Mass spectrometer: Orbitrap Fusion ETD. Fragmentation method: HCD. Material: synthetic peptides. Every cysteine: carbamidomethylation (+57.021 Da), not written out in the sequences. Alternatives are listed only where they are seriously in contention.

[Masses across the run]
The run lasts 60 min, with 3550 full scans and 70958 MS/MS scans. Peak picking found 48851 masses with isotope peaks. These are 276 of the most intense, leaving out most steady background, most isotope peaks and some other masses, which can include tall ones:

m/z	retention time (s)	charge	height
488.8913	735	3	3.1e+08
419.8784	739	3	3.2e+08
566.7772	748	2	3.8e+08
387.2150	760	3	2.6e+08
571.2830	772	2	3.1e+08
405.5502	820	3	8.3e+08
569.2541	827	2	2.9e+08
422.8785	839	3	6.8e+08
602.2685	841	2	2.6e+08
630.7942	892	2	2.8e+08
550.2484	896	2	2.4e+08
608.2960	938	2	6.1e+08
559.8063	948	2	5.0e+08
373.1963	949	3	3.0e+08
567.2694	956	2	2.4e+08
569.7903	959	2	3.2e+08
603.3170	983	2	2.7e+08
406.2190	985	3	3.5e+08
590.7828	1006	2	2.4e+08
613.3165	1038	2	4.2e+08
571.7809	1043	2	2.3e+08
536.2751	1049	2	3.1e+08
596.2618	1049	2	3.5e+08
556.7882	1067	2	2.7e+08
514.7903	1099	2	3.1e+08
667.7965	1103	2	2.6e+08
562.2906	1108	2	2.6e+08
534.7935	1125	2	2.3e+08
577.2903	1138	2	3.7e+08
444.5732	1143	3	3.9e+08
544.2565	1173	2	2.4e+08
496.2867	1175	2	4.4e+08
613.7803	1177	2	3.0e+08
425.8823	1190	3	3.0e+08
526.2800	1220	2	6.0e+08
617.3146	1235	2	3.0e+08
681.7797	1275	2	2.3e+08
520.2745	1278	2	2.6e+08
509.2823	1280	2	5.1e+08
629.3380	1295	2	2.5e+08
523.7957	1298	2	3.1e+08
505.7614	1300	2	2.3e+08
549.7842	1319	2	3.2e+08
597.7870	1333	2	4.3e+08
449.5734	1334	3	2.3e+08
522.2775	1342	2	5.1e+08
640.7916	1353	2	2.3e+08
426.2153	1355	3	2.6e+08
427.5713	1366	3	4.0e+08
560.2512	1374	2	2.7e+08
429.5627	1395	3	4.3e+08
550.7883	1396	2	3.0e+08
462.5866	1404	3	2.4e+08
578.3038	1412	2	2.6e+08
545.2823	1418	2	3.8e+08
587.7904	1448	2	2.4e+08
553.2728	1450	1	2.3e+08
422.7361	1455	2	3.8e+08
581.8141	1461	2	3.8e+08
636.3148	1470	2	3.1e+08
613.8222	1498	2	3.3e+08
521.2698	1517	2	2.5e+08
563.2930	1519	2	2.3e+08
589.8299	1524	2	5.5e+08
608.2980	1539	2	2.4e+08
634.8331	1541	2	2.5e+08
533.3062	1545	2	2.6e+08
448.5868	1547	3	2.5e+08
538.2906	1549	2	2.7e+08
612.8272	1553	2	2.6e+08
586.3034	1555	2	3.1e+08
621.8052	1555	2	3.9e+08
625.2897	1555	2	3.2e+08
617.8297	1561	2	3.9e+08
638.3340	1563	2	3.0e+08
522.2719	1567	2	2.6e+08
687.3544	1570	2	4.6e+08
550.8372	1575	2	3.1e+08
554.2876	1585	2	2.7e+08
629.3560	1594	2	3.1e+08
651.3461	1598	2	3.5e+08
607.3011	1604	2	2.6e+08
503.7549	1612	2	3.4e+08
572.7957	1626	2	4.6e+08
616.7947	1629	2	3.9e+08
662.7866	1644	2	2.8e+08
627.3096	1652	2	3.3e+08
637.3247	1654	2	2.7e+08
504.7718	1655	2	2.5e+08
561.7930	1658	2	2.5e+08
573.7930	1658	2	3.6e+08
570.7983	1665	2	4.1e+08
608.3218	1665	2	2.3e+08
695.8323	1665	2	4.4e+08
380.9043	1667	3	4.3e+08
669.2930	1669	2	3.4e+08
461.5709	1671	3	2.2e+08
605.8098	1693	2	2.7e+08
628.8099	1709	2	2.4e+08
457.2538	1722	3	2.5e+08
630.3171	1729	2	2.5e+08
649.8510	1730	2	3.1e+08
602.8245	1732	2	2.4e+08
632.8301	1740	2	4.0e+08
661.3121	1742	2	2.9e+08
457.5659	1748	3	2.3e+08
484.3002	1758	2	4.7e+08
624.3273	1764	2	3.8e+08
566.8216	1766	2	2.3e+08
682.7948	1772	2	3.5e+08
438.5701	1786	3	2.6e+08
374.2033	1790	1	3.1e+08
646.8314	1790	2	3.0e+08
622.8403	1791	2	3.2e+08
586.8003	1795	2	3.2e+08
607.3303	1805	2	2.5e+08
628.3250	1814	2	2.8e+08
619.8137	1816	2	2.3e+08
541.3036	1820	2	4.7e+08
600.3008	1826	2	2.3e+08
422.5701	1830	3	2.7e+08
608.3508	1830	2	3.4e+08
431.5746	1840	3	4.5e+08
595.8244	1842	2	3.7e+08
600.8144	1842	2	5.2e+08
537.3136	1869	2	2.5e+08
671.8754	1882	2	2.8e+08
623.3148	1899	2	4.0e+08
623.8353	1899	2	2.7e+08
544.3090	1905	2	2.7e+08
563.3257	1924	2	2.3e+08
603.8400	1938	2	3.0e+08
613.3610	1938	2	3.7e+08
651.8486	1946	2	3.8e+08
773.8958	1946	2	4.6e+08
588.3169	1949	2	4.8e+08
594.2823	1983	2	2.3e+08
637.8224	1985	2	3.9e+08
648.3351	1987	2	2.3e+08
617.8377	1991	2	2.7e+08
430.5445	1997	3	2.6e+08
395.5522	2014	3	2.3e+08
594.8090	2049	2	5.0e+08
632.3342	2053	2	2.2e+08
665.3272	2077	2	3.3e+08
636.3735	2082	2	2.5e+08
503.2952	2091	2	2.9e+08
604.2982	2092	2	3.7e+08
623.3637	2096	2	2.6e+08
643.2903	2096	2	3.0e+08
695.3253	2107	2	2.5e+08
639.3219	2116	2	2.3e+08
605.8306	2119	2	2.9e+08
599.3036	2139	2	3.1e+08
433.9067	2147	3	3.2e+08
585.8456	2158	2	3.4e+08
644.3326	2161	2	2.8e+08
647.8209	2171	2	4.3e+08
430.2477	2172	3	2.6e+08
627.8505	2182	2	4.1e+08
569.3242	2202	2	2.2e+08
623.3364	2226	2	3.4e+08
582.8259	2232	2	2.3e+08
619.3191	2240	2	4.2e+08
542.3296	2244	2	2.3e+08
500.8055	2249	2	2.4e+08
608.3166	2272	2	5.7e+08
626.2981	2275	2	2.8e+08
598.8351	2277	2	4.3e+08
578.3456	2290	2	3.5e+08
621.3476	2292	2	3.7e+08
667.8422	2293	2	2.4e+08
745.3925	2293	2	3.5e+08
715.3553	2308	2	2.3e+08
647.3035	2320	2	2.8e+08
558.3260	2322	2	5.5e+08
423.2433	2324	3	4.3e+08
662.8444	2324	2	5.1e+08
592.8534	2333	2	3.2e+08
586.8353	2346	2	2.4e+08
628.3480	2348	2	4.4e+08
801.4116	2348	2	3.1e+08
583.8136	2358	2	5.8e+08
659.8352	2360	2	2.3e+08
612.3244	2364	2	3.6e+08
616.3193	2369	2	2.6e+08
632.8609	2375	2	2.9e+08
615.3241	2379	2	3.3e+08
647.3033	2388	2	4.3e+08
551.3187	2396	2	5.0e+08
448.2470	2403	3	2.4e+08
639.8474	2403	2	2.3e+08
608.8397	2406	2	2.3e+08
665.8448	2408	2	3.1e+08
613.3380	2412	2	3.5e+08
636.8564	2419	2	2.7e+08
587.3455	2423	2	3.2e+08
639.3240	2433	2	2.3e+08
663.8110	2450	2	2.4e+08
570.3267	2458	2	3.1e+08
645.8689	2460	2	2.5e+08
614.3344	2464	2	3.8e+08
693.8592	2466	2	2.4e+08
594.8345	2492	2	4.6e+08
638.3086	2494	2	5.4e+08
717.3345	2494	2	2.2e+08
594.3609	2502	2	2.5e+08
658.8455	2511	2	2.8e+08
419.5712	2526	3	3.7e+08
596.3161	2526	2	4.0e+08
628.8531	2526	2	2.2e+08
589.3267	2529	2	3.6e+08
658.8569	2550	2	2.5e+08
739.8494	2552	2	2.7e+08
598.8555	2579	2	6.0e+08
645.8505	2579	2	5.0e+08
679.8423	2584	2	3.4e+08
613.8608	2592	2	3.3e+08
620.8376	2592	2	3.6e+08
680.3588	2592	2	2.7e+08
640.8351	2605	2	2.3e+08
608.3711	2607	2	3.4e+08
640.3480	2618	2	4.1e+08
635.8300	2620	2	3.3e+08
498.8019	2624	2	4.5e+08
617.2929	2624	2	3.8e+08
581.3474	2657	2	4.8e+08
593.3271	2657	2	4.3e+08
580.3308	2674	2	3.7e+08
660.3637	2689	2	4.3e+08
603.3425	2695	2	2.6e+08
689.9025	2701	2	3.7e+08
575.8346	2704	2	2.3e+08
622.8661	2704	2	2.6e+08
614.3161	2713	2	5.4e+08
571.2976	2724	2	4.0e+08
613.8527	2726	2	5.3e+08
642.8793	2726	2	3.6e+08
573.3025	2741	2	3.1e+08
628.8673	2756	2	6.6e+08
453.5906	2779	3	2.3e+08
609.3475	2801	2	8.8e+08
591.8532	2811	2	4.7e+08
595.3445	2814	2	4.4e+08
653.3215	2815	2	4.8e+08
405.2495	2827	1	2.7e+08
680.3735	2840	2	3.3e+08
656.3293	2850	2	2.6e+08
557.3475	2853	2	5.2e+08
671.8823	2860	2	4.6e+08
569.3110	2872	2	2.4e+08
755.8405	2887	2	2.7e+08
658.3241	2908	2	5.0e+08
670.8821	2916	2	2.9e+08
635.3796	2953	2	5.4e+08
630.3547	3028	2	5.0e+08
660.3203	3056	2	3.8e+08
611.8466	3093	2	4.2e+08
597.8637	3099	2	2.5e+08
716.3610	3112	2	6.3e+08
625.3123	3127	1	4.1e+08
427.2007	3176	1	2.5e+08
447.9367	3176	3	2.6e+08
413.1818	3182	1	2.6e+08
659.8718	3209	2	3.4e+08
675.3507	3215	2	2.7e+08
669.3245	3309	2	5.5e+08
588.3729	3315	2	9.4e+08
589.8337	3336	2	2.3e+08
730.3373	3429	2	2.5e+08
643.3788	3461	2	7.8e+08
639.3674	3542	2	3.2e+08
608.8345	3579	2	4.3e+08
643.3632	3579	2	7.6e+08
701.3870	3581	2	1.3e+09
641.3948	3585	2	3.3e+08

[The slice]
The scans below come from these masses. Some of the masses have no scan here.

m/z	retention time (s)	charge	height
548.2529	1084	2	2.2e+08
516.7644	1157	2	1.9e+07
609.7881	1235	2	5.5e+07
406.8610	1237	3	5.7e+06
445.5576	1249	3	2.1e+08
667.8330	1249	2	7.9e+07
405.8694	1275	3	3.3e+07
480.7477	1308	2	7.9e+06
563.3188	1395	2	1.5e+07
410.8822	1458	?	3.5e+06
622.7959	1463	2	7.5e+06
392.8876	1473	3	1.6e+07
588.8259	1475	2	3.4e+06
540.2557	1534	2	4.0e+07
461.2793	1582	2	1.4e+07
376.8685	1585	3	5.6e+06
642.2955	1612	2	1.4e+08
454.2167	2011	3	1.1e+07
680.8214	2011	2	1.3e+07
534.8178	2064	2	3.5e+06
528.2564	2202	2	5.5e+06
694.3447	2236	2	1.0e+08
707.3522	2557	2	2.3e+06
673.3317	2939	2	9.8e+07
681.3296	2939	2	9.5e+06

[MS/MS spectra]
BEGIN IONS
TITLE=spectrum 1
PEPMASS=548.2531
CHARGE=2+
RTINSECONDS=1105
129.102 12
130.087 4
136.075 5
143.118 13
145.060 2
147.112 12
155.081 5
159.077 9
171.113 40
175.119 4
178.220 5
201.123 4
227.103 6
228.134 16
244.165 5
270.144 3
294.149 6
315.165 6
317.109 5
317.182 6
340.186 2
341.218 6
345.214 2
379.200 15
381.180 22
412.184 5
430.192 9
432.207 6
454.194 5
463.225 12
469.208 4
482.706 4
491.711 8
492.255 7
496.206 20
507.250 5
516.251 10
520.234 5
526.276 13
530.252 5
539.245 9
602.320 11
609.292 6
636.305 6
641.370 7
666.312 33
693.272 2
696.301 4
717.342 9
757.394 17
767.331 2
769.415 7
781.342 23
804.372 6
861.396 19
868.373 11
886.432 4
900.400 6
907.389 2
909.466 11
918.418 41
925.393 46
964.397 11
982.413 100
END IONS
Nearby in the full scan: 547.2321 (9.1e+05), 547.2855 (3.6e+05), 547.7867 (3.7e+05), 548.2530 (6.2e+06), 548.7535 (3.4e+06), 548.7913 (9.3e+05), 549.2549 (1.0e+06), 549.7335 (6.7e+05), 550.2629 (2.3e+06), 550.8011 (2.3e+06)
Peak labels: 129.10 (y1-H2O) | 130.09 (y1-NH3) | 143.12 (a2) | 145.06 (int GS) | 147.11 (y1) | 171.11 (b2) | 228.13 (b3) | 294.15 (y2) | 315.17 (b4) | 317.11 (int GGSD) | 317.18 (y3-CH4SO) | 381.18 (y3) | 412.18 (b5-H2O) | 430.19 (b5) | 432.21 (y4-CH4SO) | 454.19 (y9-H2O²⁺) | 469.21 (b6-H2O) | 482.71 (y10-H2O²⁺) | 491.71 (y10²⁺) | 496.21 (y4) | 516.25 (p-CH4SO²⁺) | 539.25 (p-H2O²⁺) | 602.32 (y6-CH4SO) | 609.29 (y5) | 666.31 (y6) | 717.34 (y7-CH4SO) | 781.34 (y7) | 804.37 (y8-CH4SO) | 861.40 (y9-CH4SO) | 868.37 (y8) | 907.39 (y9-H2O) | 918.42 (y10-CH4SO) | 925.39 (y9) | 964.40 (y10-H2O) | 982.41 (y10)
Candidate: LGGSDGLDSM(+15.99)K
Confidence: very high
Alternatives: none

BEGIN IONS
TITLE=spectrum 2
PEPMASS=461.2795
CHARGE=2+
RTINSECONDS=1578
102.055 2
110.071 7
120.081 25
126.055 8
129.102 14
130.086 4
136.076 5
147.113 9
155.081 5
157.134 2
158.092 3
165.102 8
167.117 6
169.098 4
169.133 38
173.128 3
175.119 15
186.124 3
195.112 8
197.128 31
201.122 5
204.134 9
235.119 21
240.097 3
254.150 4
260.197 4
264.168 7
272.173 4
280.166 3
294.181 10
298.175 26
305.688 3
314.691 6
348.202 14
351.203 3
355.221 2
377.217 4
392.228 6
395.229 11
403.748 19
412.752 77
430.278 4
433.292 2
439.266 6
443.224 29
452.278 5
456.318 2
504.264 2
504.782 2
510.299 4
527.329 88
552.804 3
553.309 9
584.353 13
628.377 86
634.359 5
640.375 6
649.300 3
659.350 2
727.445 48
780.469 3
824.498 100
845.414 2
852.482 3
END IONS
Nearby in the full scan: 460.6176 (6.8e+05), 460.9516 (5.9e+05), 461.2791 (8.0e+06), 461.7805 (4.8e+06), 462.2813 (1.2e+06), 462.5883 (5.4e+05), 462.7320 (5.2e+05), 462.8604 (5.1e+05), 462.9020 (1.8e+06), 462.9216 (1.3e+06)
Peak labels: 158.09 (y1-NH3) | 167.12 (a2) | 169.10 (int PA) | 169.13 (int PV-CO) | 173.13 (int VT-CO) | 175.12 (y1) | 195.11 (b2) | 197.13 (int PV) | 201.12 (int VT) | 264.17 (y5²⁺) | 280.17 (int PVT-H2O) | 294.18 (b3) | 298.18 (int PVT) | 305.69 (y6-H2O²⁺) | 314.69 (y6²⁺) | 355.22 (y7-H2O²⁺) | 377.22 (b4-H2O) | 395.23 (b4) | 403.75 (y8-H2O²⁺) | 412.75 (y8²⁺) | 430.28 (y4) | 452.28 (p-H2O²⁺) | 510.30 (y5-NH3) | 527.33 (y5) | 628.38 (y6) | 634.36 (b7) | 727.45 (y7) | 824.50 (y8)
Candidate: PPVTPAALR
Confidence: very high
Alternatives: none

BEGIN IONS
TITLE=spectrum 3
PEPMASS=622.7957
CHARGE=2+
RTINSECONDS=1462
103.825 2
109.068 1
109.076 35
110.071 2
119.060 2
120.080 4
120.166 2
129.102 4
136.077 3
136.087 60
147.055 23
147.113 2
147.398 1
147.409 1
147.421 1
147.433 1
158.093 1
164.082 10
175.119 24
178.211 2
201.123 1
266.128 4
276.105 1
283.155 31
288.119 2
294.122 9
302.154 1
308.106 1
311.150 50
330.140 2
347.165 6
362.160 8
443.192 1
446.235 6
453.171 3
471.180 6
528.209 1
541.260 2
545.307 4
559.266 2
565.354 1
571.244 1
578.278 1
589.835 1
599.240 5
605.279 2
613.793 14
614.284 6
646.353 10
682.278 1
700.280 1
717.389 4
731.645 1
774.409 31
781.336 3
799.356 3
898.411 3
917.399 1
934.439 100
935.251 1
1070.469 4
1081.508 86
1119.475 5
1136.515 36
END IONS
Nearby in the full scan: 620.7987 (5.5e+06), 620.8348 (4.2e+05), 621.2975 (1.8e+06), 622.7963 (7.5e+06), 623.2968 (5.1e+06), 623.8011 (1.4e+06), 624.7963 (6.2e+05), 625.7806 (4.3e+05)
Peak labels: 110.07 (imm H) | 120.08 (imm F) | 136.09 (a1) | 158.09 (y1-NH3) | 164.08 (b1) | 175.12 (y1) | 201.12 (int TV) | 283.16 (a2) | 308.11 (int FC) | 311.15 (b2) | 330.14 (y3-NH3) | 347.17 (y3) | 446.24 (y4) | 453.17 (b3-H2O) | 471.18 (b3) | 541.26 (y10²⁺) | 545.31 (y5) | 571.24 (a5) | 599.24 (b5) | 613.79 (p-H2O²⁺) | 614.28 (p-NH3²⁺) | 646.35 (y6) | 682.28 (b6-H2O) | 700.28 (b6) | 717.39 (y7) | 774.41 (y8) | 799.36 (b7) | 934.44 (y9) | 1070.47 (b10) | 1081.51 (y10)
Candidate: (+26.02)-HFCGATVVGDR
Confidence: low
Alternatives: none

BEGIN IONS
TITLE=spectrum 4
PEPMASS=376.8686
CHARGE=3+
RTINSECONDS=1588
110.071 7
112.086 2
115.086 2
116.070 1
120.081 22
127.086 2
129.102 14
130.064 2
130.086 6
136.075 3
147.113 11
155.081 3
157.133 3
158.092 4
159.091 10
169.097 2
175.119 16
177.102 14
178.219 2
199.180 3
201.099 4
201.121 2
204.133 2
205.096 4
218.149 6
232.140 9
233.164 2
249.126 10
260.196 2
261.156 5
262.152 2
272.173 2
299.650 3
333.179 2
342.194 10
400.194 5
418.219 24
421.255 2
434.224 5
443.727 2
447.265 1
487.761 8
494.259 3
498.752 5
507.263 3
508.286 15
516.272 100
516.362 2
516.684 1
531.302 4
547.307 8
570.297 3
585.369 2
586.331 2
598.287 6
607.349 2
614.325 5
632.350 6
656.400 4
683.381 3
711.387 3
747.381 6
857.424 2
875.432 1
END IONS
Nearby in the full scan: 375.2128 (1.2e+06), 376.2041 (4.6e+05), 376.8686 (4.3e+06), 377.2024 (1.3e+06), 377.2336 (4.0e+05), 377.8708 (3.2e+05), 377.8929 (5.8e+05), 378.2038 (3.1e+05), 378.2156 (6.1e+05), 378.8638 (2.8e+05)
Peak labels: 112.09 (imm R-NH3) | 127.09 (a2) | 155.08 (b2) | 158.09 (y1-NH3) | 159.09 (imm W) | 175.12 (y1) | 201.10 (y3-NH3²⁺) | 232.14 (y2) | 249.13 (b5²⁺) | 299.65 (b6²⁺) | 400.19 (int GARD) | 418.22 (y3) | 443.73 (y7-NH3²⁺) | 487.76 (y8²⁺) | 507.26 (y9-H2O²⁺) | 516.27 (y9²⁺) | 531.30 (y4) | 570.30 (a6) | 598.29 (b6) | 632.35 (y5) | 747.38 (y6)
Candidate: PGARDTLWGR
Confidence: very high
Alternatives: none

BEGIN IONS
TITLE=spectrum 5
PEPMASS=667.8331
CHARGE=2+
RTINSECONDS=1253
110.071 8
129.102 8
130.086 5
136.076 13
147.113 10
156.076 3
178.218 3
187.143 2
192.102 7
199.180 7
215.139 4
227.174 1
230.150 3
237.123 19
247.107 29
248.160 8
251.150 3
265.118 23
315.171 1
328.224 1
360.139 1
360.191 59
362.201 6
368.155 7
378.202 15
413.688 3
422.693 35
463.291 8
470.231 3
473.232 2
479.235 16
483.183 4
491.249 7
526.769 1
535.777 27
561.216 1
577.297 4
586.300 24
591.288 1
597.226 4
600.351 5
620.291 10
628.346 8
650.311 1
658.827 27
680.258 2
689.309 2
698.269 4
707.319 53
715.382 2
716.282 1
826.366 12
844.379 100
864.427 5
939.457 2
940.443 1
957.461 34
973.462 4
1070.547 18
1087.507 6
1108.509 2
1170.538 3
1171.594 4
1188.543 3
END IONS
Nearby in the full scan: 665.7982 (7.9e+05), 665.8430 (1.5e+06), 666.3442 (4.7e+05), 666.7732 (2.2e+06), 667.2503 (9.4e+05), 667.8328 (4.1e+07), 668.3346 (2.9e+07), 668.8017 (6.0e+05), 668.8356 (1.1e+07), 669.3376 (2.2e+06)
Peak labels: 110.07 (imm H) | 129.10 (y1-H2O) | 130.09 (y1-NH3) | 136.08 (imm Y) | 147.11 (y1) | 187.14 (int TL-CO) | 199.18 (int LI-CO) | 215.14 (int TL) | 227.17 (int LI) | 230.15 (y2-H2O) | 237.12 (a2) | 247.11 (b2-H2O) | 248.16 (y2) | 251.15 (int IH) | 265.12 (b2) | 328.22 (int TLI) | 360.19 (b3-H2O) | 362.20 (y3) | 378.20 (b3) | 413.69 (y7-H2O²⁺) | 422.69 (y7²⁺) | 470.23 (y8-H2O²⁺) | 473.23 (y4-H2O) | 479.24 (y8²⁺) | 483.18 (int HSEE) | 491.25 (y4) | 526.77 (y9-H2O²⁺) | 535.78 (y9²⁺) | 577.30 (y10-H2O²⁺) | 586.30 (y10²⁺) | 600.35 (a5) | 620.29 (y5) | 628.35 (b5) | 658.83 (p-H2O²⁺) | 689.31 (y6-H2O) | 707.32 (y6) | 715.38 (b6) | 826.37 (y7-H2O) | 844.38 (y7) | 939.46 (y8-H2O) | 940.44 (y8-NH3) | 957.46 (y8) | 973.46 (b8) | 1070.55 (y9) | 1087.51 (b9) | 1170.54 (b10-H2O) | 1171.59 (y10) | 1188.54 (b10)
Candidate: YTLIHSEENTK
Confidence: very high
Alternatives: none

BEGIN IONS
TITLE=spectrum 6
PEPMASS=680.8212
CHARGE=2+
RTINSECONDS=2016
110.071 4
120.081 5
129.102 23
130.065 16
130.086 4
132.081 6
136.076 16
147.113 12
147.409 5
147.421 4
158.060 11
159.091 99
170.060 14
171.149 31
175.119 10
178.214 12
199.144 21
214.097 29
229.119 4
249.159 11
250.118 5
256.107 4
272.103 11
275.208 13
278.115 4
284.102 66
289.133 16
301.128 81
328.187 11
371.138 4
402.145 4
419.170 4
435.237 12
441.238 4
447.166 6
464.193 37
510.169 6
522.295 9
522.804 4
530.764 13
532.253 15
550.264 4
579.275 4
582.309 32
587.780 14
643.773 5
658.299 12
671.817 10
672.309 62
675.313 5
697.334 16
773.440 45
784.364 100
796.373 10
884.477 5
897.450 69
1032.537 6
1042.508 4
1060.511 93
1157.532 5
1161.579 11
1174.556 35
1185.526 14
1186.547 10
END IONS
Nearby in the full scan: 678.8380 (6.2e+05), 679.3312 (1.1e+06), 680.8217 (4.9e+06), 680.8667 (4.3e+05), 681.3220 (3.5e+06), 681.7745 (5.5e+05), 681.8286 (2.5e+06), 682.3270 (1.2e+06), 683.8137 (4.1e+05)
Peak labels: 120.08 (imm F) | 129.10 (y1-H2O) | 130.09 (y1-NH3) | 136.08 (imm Y) | 147.11 (y1) | 159.09 (imm W) | 250.12 (int NY-CO) | 275.21 (y2) | 278.12 (int NY) | 284.10 (b2-NH3) | 289.13 (int CK) | 301.13 (b2) | 435.24 (y3) | 447.17 (b3-NH3) | 464.19 (b3) | 510.17 (int SDFC) | 530.76 (y8²⁺) | 582.31 (y4) | 587.78 (y9²⁺) | 671.82 (p-H2O²⁺) | 672.31 (p-NH3²⁺) | 697.33 (y5) | 784.36 (y6) | 897.45 (y7) | 1042.51 (y8-H2O) | 1060.51 (y8) | 1157.53 (y9-NH3) | 1174.56 (y9)
Candidate: WNYISDFCKK
Confidence: very high
Alternatives: none

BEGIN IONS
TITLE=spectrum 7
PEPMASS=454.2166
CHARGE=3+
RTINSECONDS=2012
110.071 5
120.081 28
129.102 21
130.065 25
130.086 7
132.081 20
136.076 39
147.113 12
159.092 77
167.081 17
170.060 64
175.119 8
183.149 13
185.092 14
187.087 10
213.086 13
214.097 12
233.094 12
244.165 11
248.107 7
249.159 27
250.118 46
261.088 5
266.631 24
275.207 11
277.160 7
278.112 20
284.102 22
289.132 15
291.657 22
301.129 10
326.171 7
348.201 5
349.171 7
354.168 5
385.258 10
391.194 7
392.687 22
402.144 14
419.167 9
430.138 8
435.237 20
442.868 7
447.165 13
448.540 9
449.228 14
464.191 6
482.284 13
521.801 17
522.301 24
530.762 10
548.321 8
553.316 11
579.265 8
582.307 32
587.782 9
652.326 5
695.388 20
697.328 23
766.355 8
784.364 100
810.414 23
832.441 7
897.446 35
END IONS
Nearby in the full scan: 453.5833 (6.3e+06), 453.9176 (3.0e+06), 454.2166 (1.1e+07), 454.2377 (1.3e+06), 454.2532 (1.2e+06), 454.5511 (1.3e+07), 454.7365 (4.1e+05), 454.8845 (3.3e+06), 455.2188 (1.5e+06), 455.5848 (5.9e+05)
Same neutral mass as scan 6, in a different charge state and at about the same time. Recurring here: scan 6's y2, y3, y4, y5, y6, y7, y8²⁺ and y9²⁺.
Peak labels: 120.08 (imm F) | 129.10 (y1-H2O) | 130.09 (y1-NH3) | 136.08 (imm Y) | 147.11 (y1) | 159.09 (imm W) | 250.12 (int NY-CO) | 275.21 (y2) | 278.11 (int NY) | 284.10 (b2-NH3) | 289.13 (int CK) | 291.66 (y4²⁺) | 301.13 (b2) | 349.17 (y5²⁺) | 391.19 (int NYI) | 392.69 (y6²⁺) | 435.24 (y3) | 447.17 (b3-NH3) | 448.54 (p-NH3³⁺) | 449.23 (y7²⁺) | 464.19 (b3) | 530.76 (y8²⁺) | 579.27 (y9-NH3²⁺) | 582.31 (y4) | 587.78 (y9²⁺) | 697.33 (y5) | 766.36 (y6-H2O) | 784.36 (y6) | 897.45 (y7)
Candidate: WNYISDFCKK
Confidence: very high
Alternatives: none

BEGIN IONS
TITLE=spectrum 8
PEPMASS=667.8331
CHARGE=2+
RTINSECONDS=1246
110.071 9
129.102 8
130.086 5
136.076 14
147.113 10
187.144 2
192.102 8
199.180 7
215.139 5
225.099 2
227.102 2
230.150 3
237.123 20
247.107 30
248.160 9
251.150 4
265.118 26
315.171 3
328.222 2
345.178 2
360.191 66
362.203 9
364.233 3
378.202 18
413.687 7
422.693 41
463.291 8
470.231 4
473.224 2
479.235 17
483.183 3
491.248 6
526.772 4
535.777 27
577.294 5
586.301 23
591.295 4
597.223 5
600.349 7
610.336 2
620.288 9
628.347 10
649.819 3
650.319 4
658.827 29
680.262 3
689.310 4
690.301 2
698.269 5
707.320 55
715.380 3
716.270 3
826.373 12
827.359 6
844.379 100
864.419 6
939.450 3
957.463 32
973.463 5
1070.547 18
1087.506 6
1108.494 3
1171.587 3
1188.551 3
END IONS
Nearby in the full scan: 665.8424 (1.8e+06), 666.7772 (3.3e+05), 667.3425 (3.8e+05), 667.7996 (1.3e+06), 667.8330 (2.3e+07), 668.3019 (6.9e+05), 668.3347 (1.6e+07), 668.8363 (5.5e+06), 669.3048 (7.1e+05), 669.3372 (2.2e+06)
The same precursor as scan 5 and at about the same time. Shared peaks include scan 5's y7, y7²⁺, y8, y8²⁺, y9, y9²⁺, y10 and y10²⁺.
Peak labels: 110.07 (imm H) | 129.10 (y1-H2O) | 130.09 (y1-NH3) | 136.08 (imm Y) | 147.11 (y1) | 187.14 (int TL-CO) | 215.14 (int TL) | 225.10 (int HS) | 230.15 (y2-H2O) | 237.12 (a2) | 247.11 (b2-H2O) | 248.16 (y2) | 251.15 (int IH) | 265.12 (b2) | 328.22 (int TLI) | 345.18 (y3-NH3) | 360.19 (b3-H2O) | 362.20 (y3) | 364.23 (int LIH) | 378.20 (b3) | 413.69 (y7-H2O²⁺) | 422.69 (y7²⁺) | 470.23 (y8-H2O²⁺) | 479.24 (y8²⁺) | 483.18 (int HSEE) | 491.25 (y4) | 526.77 (y9-H2O²⁺) | 535.78 (y9²⁺) | 577.29 (y10-H2O²⁺) | 586.30 (y10²⁺) | 600.35 (a5) | 610.34 (b5-H2O) | 620.29 (y5) | 628.35 (b5) | 658.83 (p-H2O²⁺) | 689.31 (y6-H2O) | 707.32 (y6) | 715.38 (b6) | 826.37 (y7-H2O) | 827.36 (y7-NH3) | 844.38 (y7) | 939.45 (y8-H2O) | 957.46 (y8) | 973.46 (b8) | 1070.55 (y9) | 1087.51 (b9) | 1171.59 (y10) | 1188.55 (b10)
Candidate: YTLIHSEENTK
Confidence: very high
Alternatives: none

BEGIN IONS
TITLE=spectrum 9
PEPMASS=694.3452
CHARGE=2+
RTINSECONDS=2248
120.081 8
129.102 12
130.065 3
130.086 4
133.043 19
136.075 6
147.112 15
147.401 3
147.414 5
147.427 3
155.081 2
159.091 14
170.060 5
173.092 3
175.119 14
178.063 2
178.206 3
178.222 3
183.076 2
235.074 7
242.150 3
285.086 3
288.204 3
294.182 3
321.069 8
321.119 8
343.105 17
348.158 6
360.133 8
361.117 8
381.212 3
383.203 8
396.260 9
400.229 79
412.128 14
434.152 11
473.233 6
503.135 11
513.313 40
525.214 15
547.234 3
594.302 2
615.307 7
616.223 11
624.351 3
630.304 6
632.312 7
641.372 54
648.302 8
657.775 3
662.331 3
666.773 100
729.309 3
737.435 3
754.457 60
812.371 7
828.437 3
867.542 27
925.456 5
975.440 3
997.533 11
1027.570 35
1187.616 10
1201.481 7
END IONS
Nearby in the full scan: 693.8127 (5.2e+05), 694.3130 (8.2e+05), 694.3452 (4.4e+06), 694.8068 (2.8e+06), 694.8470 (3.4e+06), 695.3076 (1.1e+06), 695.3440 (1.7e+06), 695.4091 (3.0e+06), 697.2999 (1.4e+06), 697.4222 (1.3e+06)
Peak labels: 133.04 (imm C(cam)) | 173.09 (a2) | 175.12 (y1) | 183.08 (b2-H2O) | 242.15 (int LQ) | 321.07 (int CC) | 343.11 (b3-H2O) | 361.12 (b3) | 383.20 (y3-NH3) | 400.23 (y3) | 434.15 (int CCL) | 503.14 (b4-H2O) | 513.31 (y4) | 547.23 (int CCLL) | 594.30 (y9²⁺) | 616.22 (b5-H2O) | 624.35 (y5-NH3) | 641.37 (y5) | 729.31 (b6-H2O) | 737.44 (y6-NH3) | 754.46 (y6) | 867.54 (y7) | 1027.57 (y8)
Candidate: EACCLLQLPQR
Confidence: very high
Alternatives: none

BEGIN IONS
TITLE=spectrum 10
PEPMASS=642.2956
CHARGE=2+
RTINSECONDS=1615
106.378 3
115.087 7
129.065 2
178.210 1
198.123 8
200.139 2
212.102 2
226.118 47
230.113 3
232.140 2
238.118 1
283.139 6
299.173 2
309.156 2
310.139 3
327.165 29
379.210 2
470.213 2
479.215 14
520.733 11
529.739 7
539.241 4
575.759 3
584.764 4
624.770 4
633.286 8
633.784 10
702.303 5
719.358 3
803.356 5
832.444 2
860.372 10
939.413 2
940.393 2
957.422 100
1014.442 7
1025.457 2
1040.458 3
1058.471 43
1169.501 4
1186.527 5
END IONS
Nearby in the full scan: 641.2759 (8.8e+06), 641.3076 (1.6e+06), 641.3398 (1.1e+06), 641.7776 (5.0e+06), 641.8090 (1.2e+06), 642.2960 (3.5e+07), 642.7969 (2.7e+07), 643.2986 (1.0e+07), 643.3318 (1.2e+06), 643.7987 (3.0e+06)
Peak labels: 198.12 (a2) | 212.10 (int QT-H2O) | 226.12 (b2) | 230.11 (int QT) | 232.14 (y2) | 299.17 (a3) | 309.16 (b3-H2O) | 310.14 (b3-NH3) | 327.17 (b3) | 379.21 (y3) | 470.21 (y8-H2O²⁺) | 479.22 (y8²⁺) | 520.73 (y9-H2O²⁺) | 529.74 (y9²⁺) | 539.24 (y4) | 584.76 (y10-H2O²⁺) | 633.29 (p-H2O²⁺) | 633.78 (p-NH3²⁺) | 702.30 (y5) | 803.36 (y6) | 860.37 (y7) | 939.41 (y8-H2O) | 940.39 (y8-NH3) | 957.42 (y8) | 1040.46 (y9-H2O) | 1058.47 (y9) | 1169.50 (y10-NH3) | 1186.53 (y10)
Candidate: PQTPGTYCFGR
Confidence: very high
Alternatives: none

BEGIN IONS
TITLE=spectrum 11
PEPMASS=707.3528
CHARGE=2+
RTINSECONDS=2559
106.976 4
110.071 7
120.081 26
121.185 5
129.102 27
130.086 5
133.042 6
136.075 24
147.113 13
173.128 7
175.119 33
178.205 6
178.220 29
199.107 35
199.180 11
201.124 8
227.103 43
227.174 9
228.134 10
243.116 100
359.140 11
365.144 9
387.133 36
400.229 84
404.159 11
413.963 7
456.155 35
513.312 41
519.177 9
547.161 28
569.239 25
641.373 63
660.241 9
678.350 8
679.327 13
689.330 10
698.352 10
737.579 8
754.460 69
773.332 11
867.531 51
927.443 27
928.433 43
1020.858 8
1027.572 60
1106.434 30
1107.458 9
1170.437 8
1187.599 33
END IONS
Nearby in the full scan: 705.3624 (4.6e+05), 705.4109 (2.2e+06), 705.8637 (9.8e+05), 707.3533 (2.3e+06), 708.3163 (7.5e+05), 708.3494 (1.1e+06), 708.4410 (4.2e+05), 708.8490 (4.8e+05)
Against scan 9, this peptide measures about 26.02 Da heavier. The peaks in common include scan 9's y1, y3, y4, y5, y6, y7 and y8. Shifted by that mass: scan 9's b3 to 387.13.
Peak labels: 133.04 (imm C(cam)) | 175.12 (y1) | 199.11 (a2) | 199.18 (int LL-CO) | 227.10 (b2) | 227.17 (int LL) | 359.14 (a3) | 387.13 (b3) | 400.23 (y3) | 513.31 (y4) | 519.18 (a4) | 547.16 (b4) | 641.37 (y5) | 660.24 (b5) | 698.35 (p-H2O²⁺) | 754.46 (y6) | 773.33 (b6) | 867.53 (y7) | 1027.57 (y8) | 1187.60 (y9)
Candidate: (+26.02)-EACCLLQLPQR
Confidence: high
Alternatives: none

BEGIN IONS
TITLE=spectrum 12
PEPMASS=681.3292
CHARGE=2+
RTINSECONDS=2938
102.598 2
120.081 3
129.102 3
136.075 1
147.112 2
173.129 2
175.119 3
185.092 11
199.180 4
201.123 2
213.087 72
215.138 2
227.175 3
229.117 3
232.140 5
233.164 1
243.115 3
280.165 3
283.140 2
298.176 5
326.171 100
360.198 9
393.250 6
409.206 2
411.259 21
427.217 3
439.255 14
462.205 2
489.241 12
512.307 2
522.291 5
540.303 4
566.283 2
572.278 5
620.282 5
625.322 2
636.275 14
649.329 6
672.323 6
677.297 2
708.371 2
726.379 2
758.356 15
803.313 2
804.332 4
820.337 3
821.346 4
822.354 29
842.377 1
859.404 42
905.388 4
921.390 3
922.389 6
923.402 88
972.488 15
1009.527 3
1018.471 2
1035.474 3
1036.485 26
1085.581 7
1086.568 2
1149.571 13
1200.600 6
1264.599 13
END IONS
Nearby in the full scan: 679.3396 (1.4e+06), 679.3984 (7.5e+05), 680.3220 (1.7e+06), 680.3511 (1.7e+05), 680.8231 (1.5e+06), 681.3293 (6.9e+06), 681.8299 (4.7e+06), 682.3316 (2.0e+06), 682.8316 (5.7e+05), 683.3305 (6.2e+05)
Peak labels: 175.12 (y1) | 185.09 (a2) | 199.18 (int LI-CO) | 201.12 (int DL-CO) | 213.09 (b2) | 215.14 (int IT) | 227.18 (int LI) | 229.12 (int DL) | 232.14 (y2) | 298.18 (a3) | 326.17 (b3) | 360.20 (y3) | 411.26 (a4) | 439.26 (b4) | 462.21 (y7²⁺) | 489.24 (y4) | 512.31 (a5) | 522.29 (b5-H2O) | 540.30 (b5) | 566.28 (y9-H2O²⁺) | 572.28 (y5-CH4SO) | 636.28 (y5) | 649.33 (p-CH4SO²⁺) | 672.32 (p-H2O²⁺) | 708.37 (b6-H2O) | 726.38 (b6) | 758.36 (y6-CH4SO) | 822.35 (y6) | 859.40 (y7-CH4SO) | 905.39 (y7-H2O) | 923.40 (y7) | 972.49 (y8-CH4SO) | 1018.47 (y8-H2O) | 1036.49 (y8) | 1085.58 (y9-CH4SO) | 1086.57 (y9-CH4SO+i) | 1149.57 (y9) | 1200.60 (y10-CH4SO) | 1264.60 (y10)
Candidate: PDLITWM(+15.99)EQGR
Confidence: very high
Alternatives: none

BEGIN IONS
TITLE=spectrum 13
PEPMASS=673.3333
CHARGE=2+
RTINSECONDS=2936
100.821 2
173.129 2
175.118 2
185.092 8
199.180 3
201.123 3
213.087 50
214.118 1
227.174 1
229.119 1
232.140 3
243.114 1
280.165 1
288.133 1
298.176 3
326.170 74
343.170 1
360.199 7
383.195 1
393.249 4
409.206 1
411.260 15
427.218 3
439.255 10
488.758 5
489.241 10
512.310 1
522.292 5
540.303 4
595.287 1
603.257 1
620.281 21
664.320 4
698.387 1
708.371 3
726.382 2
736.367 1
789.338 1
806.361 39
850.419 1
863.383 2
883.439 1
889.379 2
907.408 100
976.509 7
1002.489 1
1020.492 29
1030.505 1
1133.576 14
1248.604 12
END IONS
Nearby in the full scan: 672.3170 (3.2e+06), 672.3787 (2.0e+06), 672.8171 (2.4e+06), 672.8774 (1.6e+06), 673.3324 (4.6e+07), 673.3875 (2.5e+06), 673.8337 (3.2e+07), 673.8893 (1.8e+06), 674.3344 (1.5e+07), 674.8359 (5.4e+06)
Compared with scan 12, this peptide measures about 15.99 Da lighter. Recurring here: that scan's b3, b4, b5, b6, y1, y2, y3 and y4. Moved by the same mass: scan 12's y5 to 620.28, y6 to 806.36, y7 to 907.41, y8 to 1020.49, y9 to 1133.58.
Peak labels: 175.12 (y1) | 185.09 (a2) | 199.18 (int LI-CO) | 201.12 (int DL-CO) | 213.09 (b2) | 227.17 (int LI) | 229.12 (int DL) | 232.14 (y2) | 288.13 (int TW) | 298.18 (a3) | 326.17 (b3) | 343.17 (y3-NH3) | 360.20 (y3) | 411.26 (a4) | 439.26 (b4) | 489.24 (y4) | 512.31 (a5) | 522.29 (b5-H2O) | 540.30 (b5) | 603.26 (y5-NH3) | 620.28 (y5) | 664.32 (p-H2O²⁺) | 698.39 (a6) | 708.37 (b6-H2O) | 726.38 (b6) | 789.34 (y6-NH3) | 806.36 (y6) | 907.41 (y7) | 1002.49 (y8-H2O) | 1020.49 (y8) | 1133.58 (y9) | 1248.60 (y10)
Candidate: PDLITWMEQGR
Confidence: very high
Alternatives: none

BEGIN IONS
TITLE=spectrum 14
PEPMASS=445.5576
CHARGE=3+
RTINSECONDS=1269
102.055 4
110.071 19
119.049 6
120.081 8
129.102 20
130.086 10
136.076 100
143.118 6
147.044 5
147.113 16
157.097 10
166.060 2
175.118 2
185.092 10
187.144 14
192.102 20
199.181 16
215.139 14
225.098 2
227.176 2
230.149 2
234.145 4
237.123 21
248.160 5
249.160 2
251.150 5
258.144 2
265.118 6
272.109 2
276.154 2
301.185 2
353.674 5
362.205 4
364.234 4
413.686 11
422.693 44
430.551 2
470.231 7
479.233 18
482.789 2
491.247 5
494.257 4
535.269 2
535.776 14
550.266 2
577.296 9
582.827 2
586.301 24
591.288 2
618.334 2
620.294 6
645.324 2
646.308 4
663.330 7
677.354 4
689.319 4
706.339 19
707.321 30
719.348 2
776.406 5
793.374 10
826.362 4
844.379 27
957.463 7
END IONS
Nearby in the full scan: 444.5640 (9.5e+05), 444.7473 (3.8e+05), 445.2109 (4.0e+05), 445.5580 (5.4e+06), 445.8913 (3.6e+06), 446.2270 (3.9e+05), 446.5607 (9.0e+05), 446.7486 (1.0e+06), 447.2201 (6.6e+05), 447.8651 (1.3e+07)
The same neutral mass as scan 5, in a different charge state and at about the same time. Shared peaks include scan 5's y5, y6, y7, y7²⁺, y8, y8²⁺, y9²⁺ and y10²⁺.
Peak labels: 102.06 (imm E) | 110.07 (imm H) | 129.10 (y1-H2O) | 130.09 (y1-NH3) | 136.08 (imm Y) | 147.11 (y1) | 187.14 (int TL-CO) | 199.18 (int LI-CO) | 215.14 (int TL) | 225.10 (int HS) | 227.18 (int LI) | 230.15 (y2-H2O) | 237.12 (a2) | 248.16 (y2) | 249.16 (y2+i) | 251.15 (int IH) | 265.12 (b2) | 362.21 (y3) | 364.23 (int LIH) | 413.69 (y7-H2O²⁺) | 422.69 (y7²⁺) | 470.23 (y8-H2O²⁺) | 479.23 (y8²⁺) | 491.25 (y4) | 535.78 (y9²⁺) | 577.30 (y10-H2O²⁺) | 586.30 (y10²⁺) | 620.29 (y5) | 707.32 (y6) | 826.36 (y7-H2O) | 844.38 (y7) | 957.46 (y8)
Candidate: YTLIHSEENTK
Confidence: very high
Alternatives: none

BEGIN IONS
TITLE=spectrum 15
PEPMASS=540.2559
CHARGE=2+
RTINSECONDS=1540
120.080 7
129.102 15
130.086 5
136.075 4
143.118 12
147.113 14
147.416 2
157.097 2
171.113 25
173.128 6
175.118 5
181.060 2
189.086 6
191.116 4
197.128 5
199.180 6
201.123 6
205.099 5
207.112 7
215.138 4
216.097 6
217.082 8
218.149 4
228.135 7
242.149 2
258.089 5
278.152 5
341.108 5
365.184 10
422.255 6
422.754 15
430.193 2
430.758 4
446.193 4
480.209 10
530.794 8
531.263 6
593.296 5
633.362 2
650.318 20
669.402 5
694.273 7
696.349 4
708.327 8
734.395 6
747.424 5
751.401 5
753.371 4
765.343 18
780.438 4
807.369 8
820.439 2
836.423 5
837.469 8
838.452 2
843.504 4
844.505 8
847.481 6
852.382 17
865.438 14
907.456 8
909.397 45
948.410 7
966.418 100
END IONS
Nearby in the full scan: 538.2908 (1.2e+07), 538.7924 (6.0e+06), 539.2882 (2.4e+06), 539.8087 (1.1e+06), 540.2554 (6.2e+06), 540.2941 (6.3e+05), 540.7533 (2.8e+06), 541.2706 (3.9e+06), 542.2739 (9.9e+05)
Against scan 1, this peptide measures about 15.99 Da lighter. Shared peaks include that scan's b2, b3, b5 and y1. Moved by the same mass: that scan's y2 to 278.15, y3 to 365.18, y4 to 480.21, y5 to 593.30, y6 to 650.32.
Peak labels: 129.10 (y1-H2O) | 130.09 (y1-NH3) | 143.12 (a2) | 147.11 (y1) | 171.11 (b2) | 228.14 (b3) | 278.15 (y2) | 365.18 (y3) | 430.19 (b5) | 446.19 (y9-H2O²⁺) | 480.21 (y4) | 593.30 (y5) | 650.32 (y6) | 765.34 (y7) | 852.38 (y8) | 909.40 (y9) | 948.41 (y10-H2O) | 966.42 (y10)
Candidate: LGGSDGLDSMK
Confidence: very high
Alternatives: none

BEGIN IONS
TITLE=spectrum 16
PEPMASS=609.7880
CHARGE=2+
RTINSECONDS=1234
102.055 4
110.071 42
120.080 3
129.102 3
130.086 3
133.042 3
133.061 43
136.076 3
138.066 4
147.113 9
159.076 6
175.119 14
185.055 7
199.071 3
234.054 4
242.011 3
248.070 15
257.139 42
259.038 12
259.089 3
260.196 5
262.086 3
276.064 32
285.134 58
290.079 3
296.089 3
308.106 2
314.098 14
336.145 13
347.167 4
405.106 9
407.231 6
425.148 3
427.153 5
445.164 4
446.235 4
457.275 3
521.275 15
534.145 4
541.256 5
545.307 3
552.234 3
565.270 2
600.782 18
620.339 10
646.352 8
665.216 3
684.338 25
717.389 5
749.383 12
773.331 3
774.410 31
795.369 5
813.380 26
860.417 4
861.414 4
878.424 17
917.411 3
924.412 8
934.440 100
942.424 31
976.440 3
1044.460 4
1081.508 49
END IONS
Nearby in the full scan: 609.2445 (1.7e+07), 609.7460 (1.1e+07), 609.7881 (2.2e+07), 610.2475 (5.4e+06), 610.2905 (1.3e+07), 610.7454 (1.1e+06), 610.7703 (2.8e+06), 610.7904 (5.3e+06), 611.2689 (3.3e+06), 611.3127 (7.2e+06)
Peak labels: 110.07 (imm H) | 120.08 (imm F) | 133.04 (imm C(cam)) | 175.12 (y1) | 257.14 (a2) | 285.13 (b2) | 308.11 (int FC) | 347.17 (y3) | 427.15 (b3-H2O) | 445.16 (b3) | 446.24 (y4) | 541.26 (y10²⁺) | 545.31 (y5) | 600.78 (p-H2O²⁺) | 646.35 (y6) | 717.39 (y7) | 773.33 (b7) | 774.41 (y8) | 917.41 (y9-NH3) | 934.44 (y9) | 1044.46 (b10) | 1081.51 (y10)
Candidate: HFCGATVVGDR
Confidence: very high
Alternatives: none

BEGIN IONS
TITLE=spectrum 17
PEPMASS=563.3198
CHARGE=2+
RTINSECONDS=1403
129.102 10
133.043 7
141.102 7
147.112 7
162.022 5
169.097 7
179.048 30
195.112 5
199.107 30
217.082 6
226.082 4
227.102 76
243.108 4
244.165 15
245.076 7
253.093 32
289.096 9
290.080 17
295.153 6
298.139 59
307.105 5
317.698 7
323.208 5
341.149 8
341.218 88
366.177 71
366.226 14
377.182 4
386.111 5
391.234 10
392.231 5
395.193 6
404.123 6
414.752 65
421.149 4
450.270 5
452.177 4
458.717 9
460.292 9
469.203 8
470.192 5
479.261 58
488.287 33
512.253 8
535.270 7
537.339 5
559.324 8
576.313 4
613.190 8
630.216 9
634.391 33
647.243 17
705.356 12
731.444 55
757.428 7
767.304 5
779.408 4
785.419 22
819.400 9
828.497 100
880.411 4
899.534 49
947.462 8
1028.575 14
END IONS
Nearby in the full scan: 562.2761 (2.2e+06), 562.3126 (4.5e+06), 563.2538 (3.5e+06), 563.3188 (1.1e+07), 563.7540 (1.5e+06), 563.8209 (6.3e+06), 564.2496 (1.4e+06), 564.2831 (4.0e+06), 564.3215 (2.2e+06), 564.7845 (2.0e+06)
Peak labels: 129.10 (y1-H2O) | 141.10 (int AP-CO) | 147.11 (y1) | 169.10 (int AP) | 195.11 (int PP) | 199.11 (a2) | 227.10 (b2) | 244.17 (y2) | 298.14 (b3) | 317.70 (y6²⁺) | 323.21 (y3-H2O) | 341.22 (y3) | 366.23 (y7²⁺) | 377.18 (b4-H2O) | 391.23 (int PPPV) | 392.23 (int PPPV+i) | 395.19 (b4) | 414.75 (y8²⁺) | 450.27 (y9²⁺) | 488.29 (int PPPPV) | 537.34 (y5) | 634.39 (y6) | 731.44 (y7) | 757.43 (a8) | 785.42 (b8) | 828.50 (y8) | 899.53 (y9) | 1028.58 (y10)
Candidate: PEAPPPPVPPK
Confidence: very high
Alternatives: none

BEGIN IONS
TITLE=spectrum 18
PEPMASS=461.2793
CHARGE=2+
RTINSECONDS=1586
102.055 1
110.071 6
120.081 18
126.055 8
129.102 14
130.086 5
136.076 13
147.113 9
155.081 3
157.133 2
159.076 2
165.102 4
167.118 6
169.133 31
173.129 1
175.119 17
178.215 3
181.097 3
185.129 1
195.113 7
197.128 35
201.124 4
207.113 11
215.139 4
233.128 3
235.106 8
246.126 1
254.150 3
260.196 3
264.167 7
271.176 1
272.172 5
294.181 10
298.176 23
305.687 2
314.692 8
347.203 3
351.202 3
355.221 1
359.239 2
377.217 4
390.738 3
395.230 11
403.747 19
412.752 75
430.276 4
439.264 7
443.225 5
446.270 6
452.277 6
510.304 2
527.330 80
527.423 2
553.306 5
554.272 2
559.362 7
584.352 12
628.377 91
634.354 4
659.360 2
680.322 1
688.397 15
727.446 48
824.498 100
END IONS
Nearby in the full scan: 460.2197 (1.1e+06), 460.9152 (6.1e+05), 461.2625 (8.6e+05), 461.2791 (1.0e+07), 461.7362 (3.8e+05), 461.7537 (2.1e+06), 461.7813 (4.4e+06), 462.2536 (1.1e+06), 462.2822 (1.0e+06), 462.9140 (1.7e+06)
Same precursor as scan 2 and at about the same time. Shared peaks include scan 2's y4, y5, y5²⁺, y6, y6²⁺, y7, y8 and y8²⁺.
Peak labels: 157.13 (int AL-CO) | 167.12 (a2) | 169.13 (int PV-CO) | 173.13 (int VT-CO) | 175.12 (y1) | 185.13 (int AL) | 195.11 (b2) | 197.13 (int PV) | 201.12 (int VT) | 264.17 (y5²⁺) | 271.18 (y2-NH3) | 294.18 (b3) | 298.18 (int PVT) | 305.69 (y6-H2O²⁺) | 314.69 (y6²⁺) | 355.22 (y7-H2O²⁺) | 359.24 (y3) | 377.22 (b4-H2O) | 395.23 (b4) | 403.75 (y8-H2O²⁺) | 412.75 (y8²⁺) | 430.28 (y4) | 452.28 (p-H2O²⁺) | 510.30 (y5-NH3) | 527.33 (y5) | 628.38 (y6) | 634.35 (b7) | 727.45 (y7) | 824.50 (y8)
Candidate: PPVTPAALR
Confidence: very high
Alternatives: none

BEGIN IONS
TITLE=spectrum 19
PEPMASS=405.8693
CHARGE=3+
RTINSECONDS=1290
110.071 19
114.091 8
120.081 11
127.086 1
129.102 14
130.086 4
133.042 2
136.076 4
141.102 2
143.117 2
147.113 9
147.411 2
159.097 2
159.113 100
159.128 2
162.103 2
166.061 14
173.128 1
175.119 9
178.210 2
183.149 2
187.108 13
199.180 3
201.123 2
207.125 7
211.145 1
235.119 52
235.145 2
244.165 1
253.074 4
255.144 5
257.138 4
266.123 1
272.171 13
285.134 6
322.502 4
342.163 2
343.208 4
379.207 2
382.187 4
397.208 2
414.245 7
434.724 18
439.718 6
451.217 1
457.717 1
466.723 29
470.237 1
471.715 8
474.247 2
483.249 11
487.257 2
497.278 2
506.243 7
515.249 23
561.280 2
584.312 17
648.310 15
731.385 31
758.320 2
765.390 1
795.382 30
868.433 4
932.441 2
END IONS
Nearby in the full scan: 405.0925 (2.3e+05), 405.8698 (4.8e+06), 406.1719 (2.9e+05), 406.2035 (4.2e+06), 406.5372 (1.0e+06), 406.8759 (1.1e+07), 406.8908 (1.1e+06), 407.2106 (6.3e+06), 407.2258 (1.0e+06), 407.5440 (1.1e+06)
Peak labels: 110.07 (imm H) | 120.08 (imm F) | 159.11 (a2) | 175.12 (y1) | 187.11 (b2) | 207.13 (int PH-CO) | 235.12 (int PH) | 255.14 (y2-NH3) | 257.14 (int HF-CO) | 272.17 (y2) | 285.13 (int HF) | 343.21 (y3) | 382.19 (int PHF) | 414.25 (y4) | 434.72 (y8-CH4SO²⁺) | 457.72 (y8-H2O²⁺) | 466.72 (y8²⁺) | 483.25 (y9-CH4SO²⁺) | 497.28 (y5-CH4SO) | 506.24 (y9-H2O²⁺) | 515.25 (y9²⁺) | 561.28 (y5) | 584.31 (y6-CH4SO) | 648.31 (y6) | 731.39 (y7-CH4SO) | 795.38 (y7) | 868.43 (y8-CH4SO) | 932.44 (y8)
Candidate: SVPHFSM(+15.99)AAPR
Confidence: very high
Alternatives: none

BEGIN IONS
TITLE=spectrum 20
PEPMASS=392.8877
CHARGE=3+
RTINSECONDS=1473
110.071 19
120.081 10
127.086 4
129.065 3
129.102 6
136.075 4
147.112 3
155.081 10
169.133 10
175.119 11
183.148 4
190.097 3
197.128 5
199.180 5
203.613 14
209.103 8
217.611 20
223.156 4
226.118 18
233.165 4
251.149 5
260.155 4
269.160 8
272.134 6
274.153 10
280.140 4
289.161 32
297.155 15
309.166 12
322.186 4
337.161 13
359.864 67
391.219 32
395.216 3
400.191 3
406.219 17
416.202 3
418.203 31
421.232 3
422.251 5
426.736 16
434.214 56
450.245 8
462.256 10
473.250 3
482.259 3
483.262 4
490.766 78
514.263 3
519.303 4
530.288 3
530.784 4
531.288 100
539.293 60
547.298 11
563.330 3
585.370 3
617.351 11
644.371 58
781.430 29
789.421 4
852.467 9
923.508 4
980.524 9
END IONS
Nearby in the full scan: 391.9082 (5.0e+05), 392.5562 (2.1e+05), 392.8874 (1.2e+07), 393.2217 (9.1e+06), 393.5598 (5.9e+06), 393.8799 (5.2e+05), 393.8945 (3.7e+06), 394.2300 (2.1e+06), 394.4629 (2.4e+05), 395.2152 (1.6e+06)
Peak labels: 110.07 (imm H) | 127.09 (int PG-CO) | 129.07 (int GA) | 155.08 (int PG) | 169.13 (a2) | 175.12 (y1) | 197.13 (b2) | 209.10 (int AH) | 223.16 (int HI-CO) | 226.12 (int PGA) | 251.15 (int HI) | 272.13 (y2-NH3) | 280.14 (int AAH) | 289.16 (y2) | 297.16 (int PGAA) | 322.19 (int AHI) | 337.16 (int GAAH) | 359.86 (y10³⁺) | 391.22 (y6²⁺) | 400.19 (y3-H2O) | 418.20 (y3) | 426.74 (y7²⁺) | 434.21 (int PGAAH) | 462.26 (y8²⁺) | 490.77 (y9²⁺) | 514.26 (y4-NH3) | 530.29 (y10-H2O²⁺) | 530.78 (y10-NH3²⁺) | 531.29 (y4) | 539.29 (y10²⁺) | 547.30 (int PGAAHI) | 644.37 (y5) | 781.43 (y6) | 852.47 (y7) | 923.51 (y8) | 980.52 (y9)
Candidate: VPGAAHILENR
Confidence: very high
Alternatives: none

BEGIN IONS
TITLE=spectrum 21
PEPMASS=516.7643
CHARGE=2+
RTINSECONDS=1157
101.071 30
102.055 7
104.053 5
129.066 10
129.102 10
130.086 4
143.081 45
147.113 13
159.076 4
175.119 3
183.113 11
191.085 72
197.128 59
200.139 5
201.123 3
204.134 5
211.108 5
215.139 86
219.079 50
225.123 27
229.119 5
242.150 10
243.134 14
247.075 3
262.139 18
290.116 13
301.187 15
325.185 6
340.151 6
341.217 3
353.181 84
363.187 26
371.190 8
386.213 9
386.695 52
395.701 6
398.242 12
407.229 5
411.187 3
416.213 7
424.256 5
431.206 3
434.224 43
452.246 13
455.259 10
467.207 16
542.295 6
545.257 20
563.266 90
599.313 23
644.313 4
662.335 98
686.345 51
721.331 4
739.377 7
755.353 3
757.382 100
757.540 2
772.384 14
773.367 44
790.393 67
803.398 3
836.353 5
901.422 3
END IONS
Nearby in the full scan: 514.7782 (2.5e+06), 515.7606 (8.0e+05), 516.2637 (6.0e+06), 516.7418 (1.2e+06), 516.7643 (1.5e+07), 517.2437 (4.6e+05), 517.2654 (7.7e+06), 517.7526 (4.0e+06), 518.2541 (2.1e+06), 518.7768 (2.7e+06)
Peak labels: 101.07 (imm Q) | 102.06 (a1) | 129.10 (y1-H2O) | 130.09 (y1-NH3) | 147.11 (y1) | 201.12 (int VE-CO) | 211.11 (int VE-H2O) | 215.14 (a2) | 225.12 (b2-H2O) | 229.12 (int VE) | 242.15 (int IQ) | 243.13 (b2) | 262.14 (y2) | 341.22 (int IQV) | 353.18 (b3-H2O) | 363.19 (y3) | 371.19 (b3) | 386.70 (y7-H2O²⁺) | 395.70 (y7²⁺) | 416.21 (y4-H2O) | 434.22 (y4) | 452.25 (y8²⁺) | 545.26 (y5-H2O) | 563.27 (y5) | 662.34 (y6) | 772.38 (y7-H2O) | 773.37 (y7-NH3) | 790.39 (y7)
Candidate: EIQVEATDK
Confidence: very high
Alternatives: none

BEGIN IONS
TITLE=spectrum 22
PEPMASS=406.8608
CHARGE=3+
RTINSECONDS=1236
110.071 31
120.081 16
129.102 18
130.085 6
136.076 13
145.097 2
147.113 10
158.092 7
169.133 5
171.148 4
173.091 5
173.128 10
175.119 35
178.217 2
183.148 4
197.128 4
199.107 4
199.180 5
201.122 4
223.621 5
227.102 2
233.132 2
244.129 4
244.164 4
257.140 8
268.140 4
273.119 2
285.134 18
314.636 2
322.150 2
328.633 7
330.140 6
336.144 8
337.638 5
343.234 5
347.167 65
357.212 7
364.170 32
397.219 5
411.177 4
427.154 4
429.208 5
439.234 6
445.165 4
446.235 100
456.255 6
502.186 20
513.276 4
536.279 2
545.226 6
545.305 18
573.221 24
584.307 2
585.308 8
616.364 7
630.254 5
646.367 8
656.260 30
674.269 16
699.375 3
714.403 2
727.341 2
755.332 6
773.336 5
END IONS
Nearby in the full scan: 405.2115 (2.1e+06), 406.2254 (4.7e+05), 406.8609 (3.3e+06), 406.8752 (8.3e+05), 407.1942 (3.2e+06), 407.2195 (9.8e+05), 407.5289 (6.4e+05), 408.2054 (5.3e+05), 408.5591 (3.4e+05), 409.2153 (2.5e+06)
The same neutral mass as scan 16, at another charge and at about the same time. Shared peaks include scan 16's b2, b3, b7, y1, y3, y4 and y5.
Peak labels: 110.07 (imm H) | 120.08 (imm F) | 145.10 (int AT-CO) | 158.09 (y1-NH3) | 173.09 (int AT) | 173.13 (int TV-CO) | 175.12 (y1) | 201.12 (int TV) | 223.62 (y4²⁺) | 257.14 (a2) | 273.12 (y2-NH3) | 285.13 (b2) | 328.63 (b6-H2O²⁺) | 330.14 (y3-NH3) | 337.64 (b6²⁺) | 347.17 (y3) | 357.21 (int TVVG) | 427.15 (b3-H2O) | 429.21 (y4-NH3) | 445.17 (b3) | 446.24 (y4) | 502.19 (b4) | 545.23 (a5) | 545.31 (y5) | 573.22 (b5) | 656.26 (b6-H2O) | 674.27 (b6) | 699.38 (y7-H2O) | 755.33 (b7-H2O) | 773.34 (b7)
Candidate: HFCGATVVGDR
Confidence: very high
Alternatives: none

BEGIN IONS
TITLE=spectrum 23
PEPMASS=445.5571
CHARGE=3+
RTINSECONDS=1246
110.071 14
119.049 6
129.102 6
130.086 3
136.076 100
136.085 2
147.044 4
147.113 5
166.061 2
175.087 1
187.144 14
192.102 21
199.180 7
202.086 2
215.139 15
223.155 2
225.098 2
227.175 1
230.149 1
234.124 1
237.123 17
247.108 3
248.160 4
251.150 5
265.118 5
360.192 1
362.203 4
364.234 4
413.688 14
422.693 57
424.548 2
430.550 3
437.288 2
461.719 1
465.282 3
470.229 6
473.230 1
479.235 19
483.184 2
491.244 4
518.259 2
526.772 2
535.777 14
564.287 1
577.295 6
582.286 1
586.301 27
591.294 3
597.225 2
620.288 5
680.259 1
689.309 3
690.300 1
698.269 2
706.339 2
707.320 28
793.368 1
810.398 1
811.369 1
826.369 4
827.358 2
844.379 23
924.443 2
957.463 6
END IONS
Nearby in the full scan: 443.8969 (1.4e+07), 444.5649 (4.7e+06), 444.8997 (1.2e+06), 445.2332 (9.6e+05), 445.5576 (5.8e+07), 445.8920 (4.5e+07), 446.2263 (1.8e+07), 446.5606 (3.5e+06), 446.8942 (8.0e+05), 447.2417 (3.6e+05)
Same precursor as scan 14 and at about the same time. Shared peaks include scan 14's y5, y6, y7, y7²⁺, y8, y8²⁺, y9²⁺ and y10²⁺.
Peak labels: 110.07 (imm H) | 129.10 (y1-H2O) | 130.09 (y1-NH3) | 136.08 (imm Y) | 147.11 (y1) | 187.14 (int TL-CO) | 199.18 (int LI-CO) | 215.14 (int TL) | 223.16 (int IH-CO) | 225.10 (int HS) | 227.18 (int LI) | 230.15 (y2-H2O) | 237.12 (a2) | 247.11 (b2-H2O) | 248.16 (y2) | 251.15 (int IH) | 265.12 (b2) | 360.19 (b3-H2O) | 362.20 (y3) | 364.23 (int LIH) | 413.69 (y7-H2O²⁺) | 422.69 (y7²⁺) | 465.28 (int TLIH) | 470.23 (y8-H2O²⁺) | 473.23 (y4-H2O) | 479.24 (y8²⁺) | 483.18 (int HSEE) | 491.24 (y4) | 526.77 (y9-H2O²⁺) | 535.78 (y9²⁺) | 577.30 (y10-H2O²⁺) | 586.30 (y10²⁺) | 620.29 (y5) | 689.31 (y6-H2O) | 690.30 (y6-NH3) | 707.32 (y6) | 826.37 (y7-H2O) | 827.36 (y7-NH3) | 844.38 (y7) | 957.46 (y8)
Candidate: YTLIHSEENTK
Confidence: very high
Alternatives: none

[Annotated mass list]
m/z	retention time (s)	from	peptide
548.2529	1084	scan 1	LGGSDGLDSM(+15.99)K
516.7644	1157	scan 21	EIQVEATDK
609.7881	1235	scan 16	HFCGATVVGDR
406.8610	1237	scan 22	HFCGATVVGDR
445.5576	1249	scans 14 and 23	YTLIHSEENTK
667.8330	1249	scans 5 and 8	YTLIHSEENTK
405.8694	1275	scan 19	SVPHFSM(+15.99)AAPR
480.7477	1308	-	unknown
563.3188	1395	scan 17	PEAPPPPVPPK
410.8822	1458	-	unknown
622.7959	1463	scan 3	(+26.02)-HFCGATVVGDR (uncertain)
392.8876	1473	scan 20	VPGAAHILENR
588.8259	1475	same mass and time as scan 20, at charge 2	VPGAAHILENR
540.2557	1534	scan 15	LGGSDGLDSMK
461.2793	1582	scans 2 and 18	PPVTPAALR
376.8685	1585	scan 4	PGARDTLWGR
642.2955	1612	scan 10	PQTPGTYCFGR
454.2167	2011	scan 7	WNYISDFCKK
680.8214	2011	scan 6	WNYISDFCKK
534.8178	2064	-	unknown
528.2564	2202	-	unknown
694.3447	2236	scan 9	EACCLLQLPQR
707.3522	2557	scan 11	(+26.02)-EACCLLQLPQR
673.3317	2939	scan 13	PDLITWMEQGR
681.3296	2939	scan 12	PDLITWM(+15.99)EQGR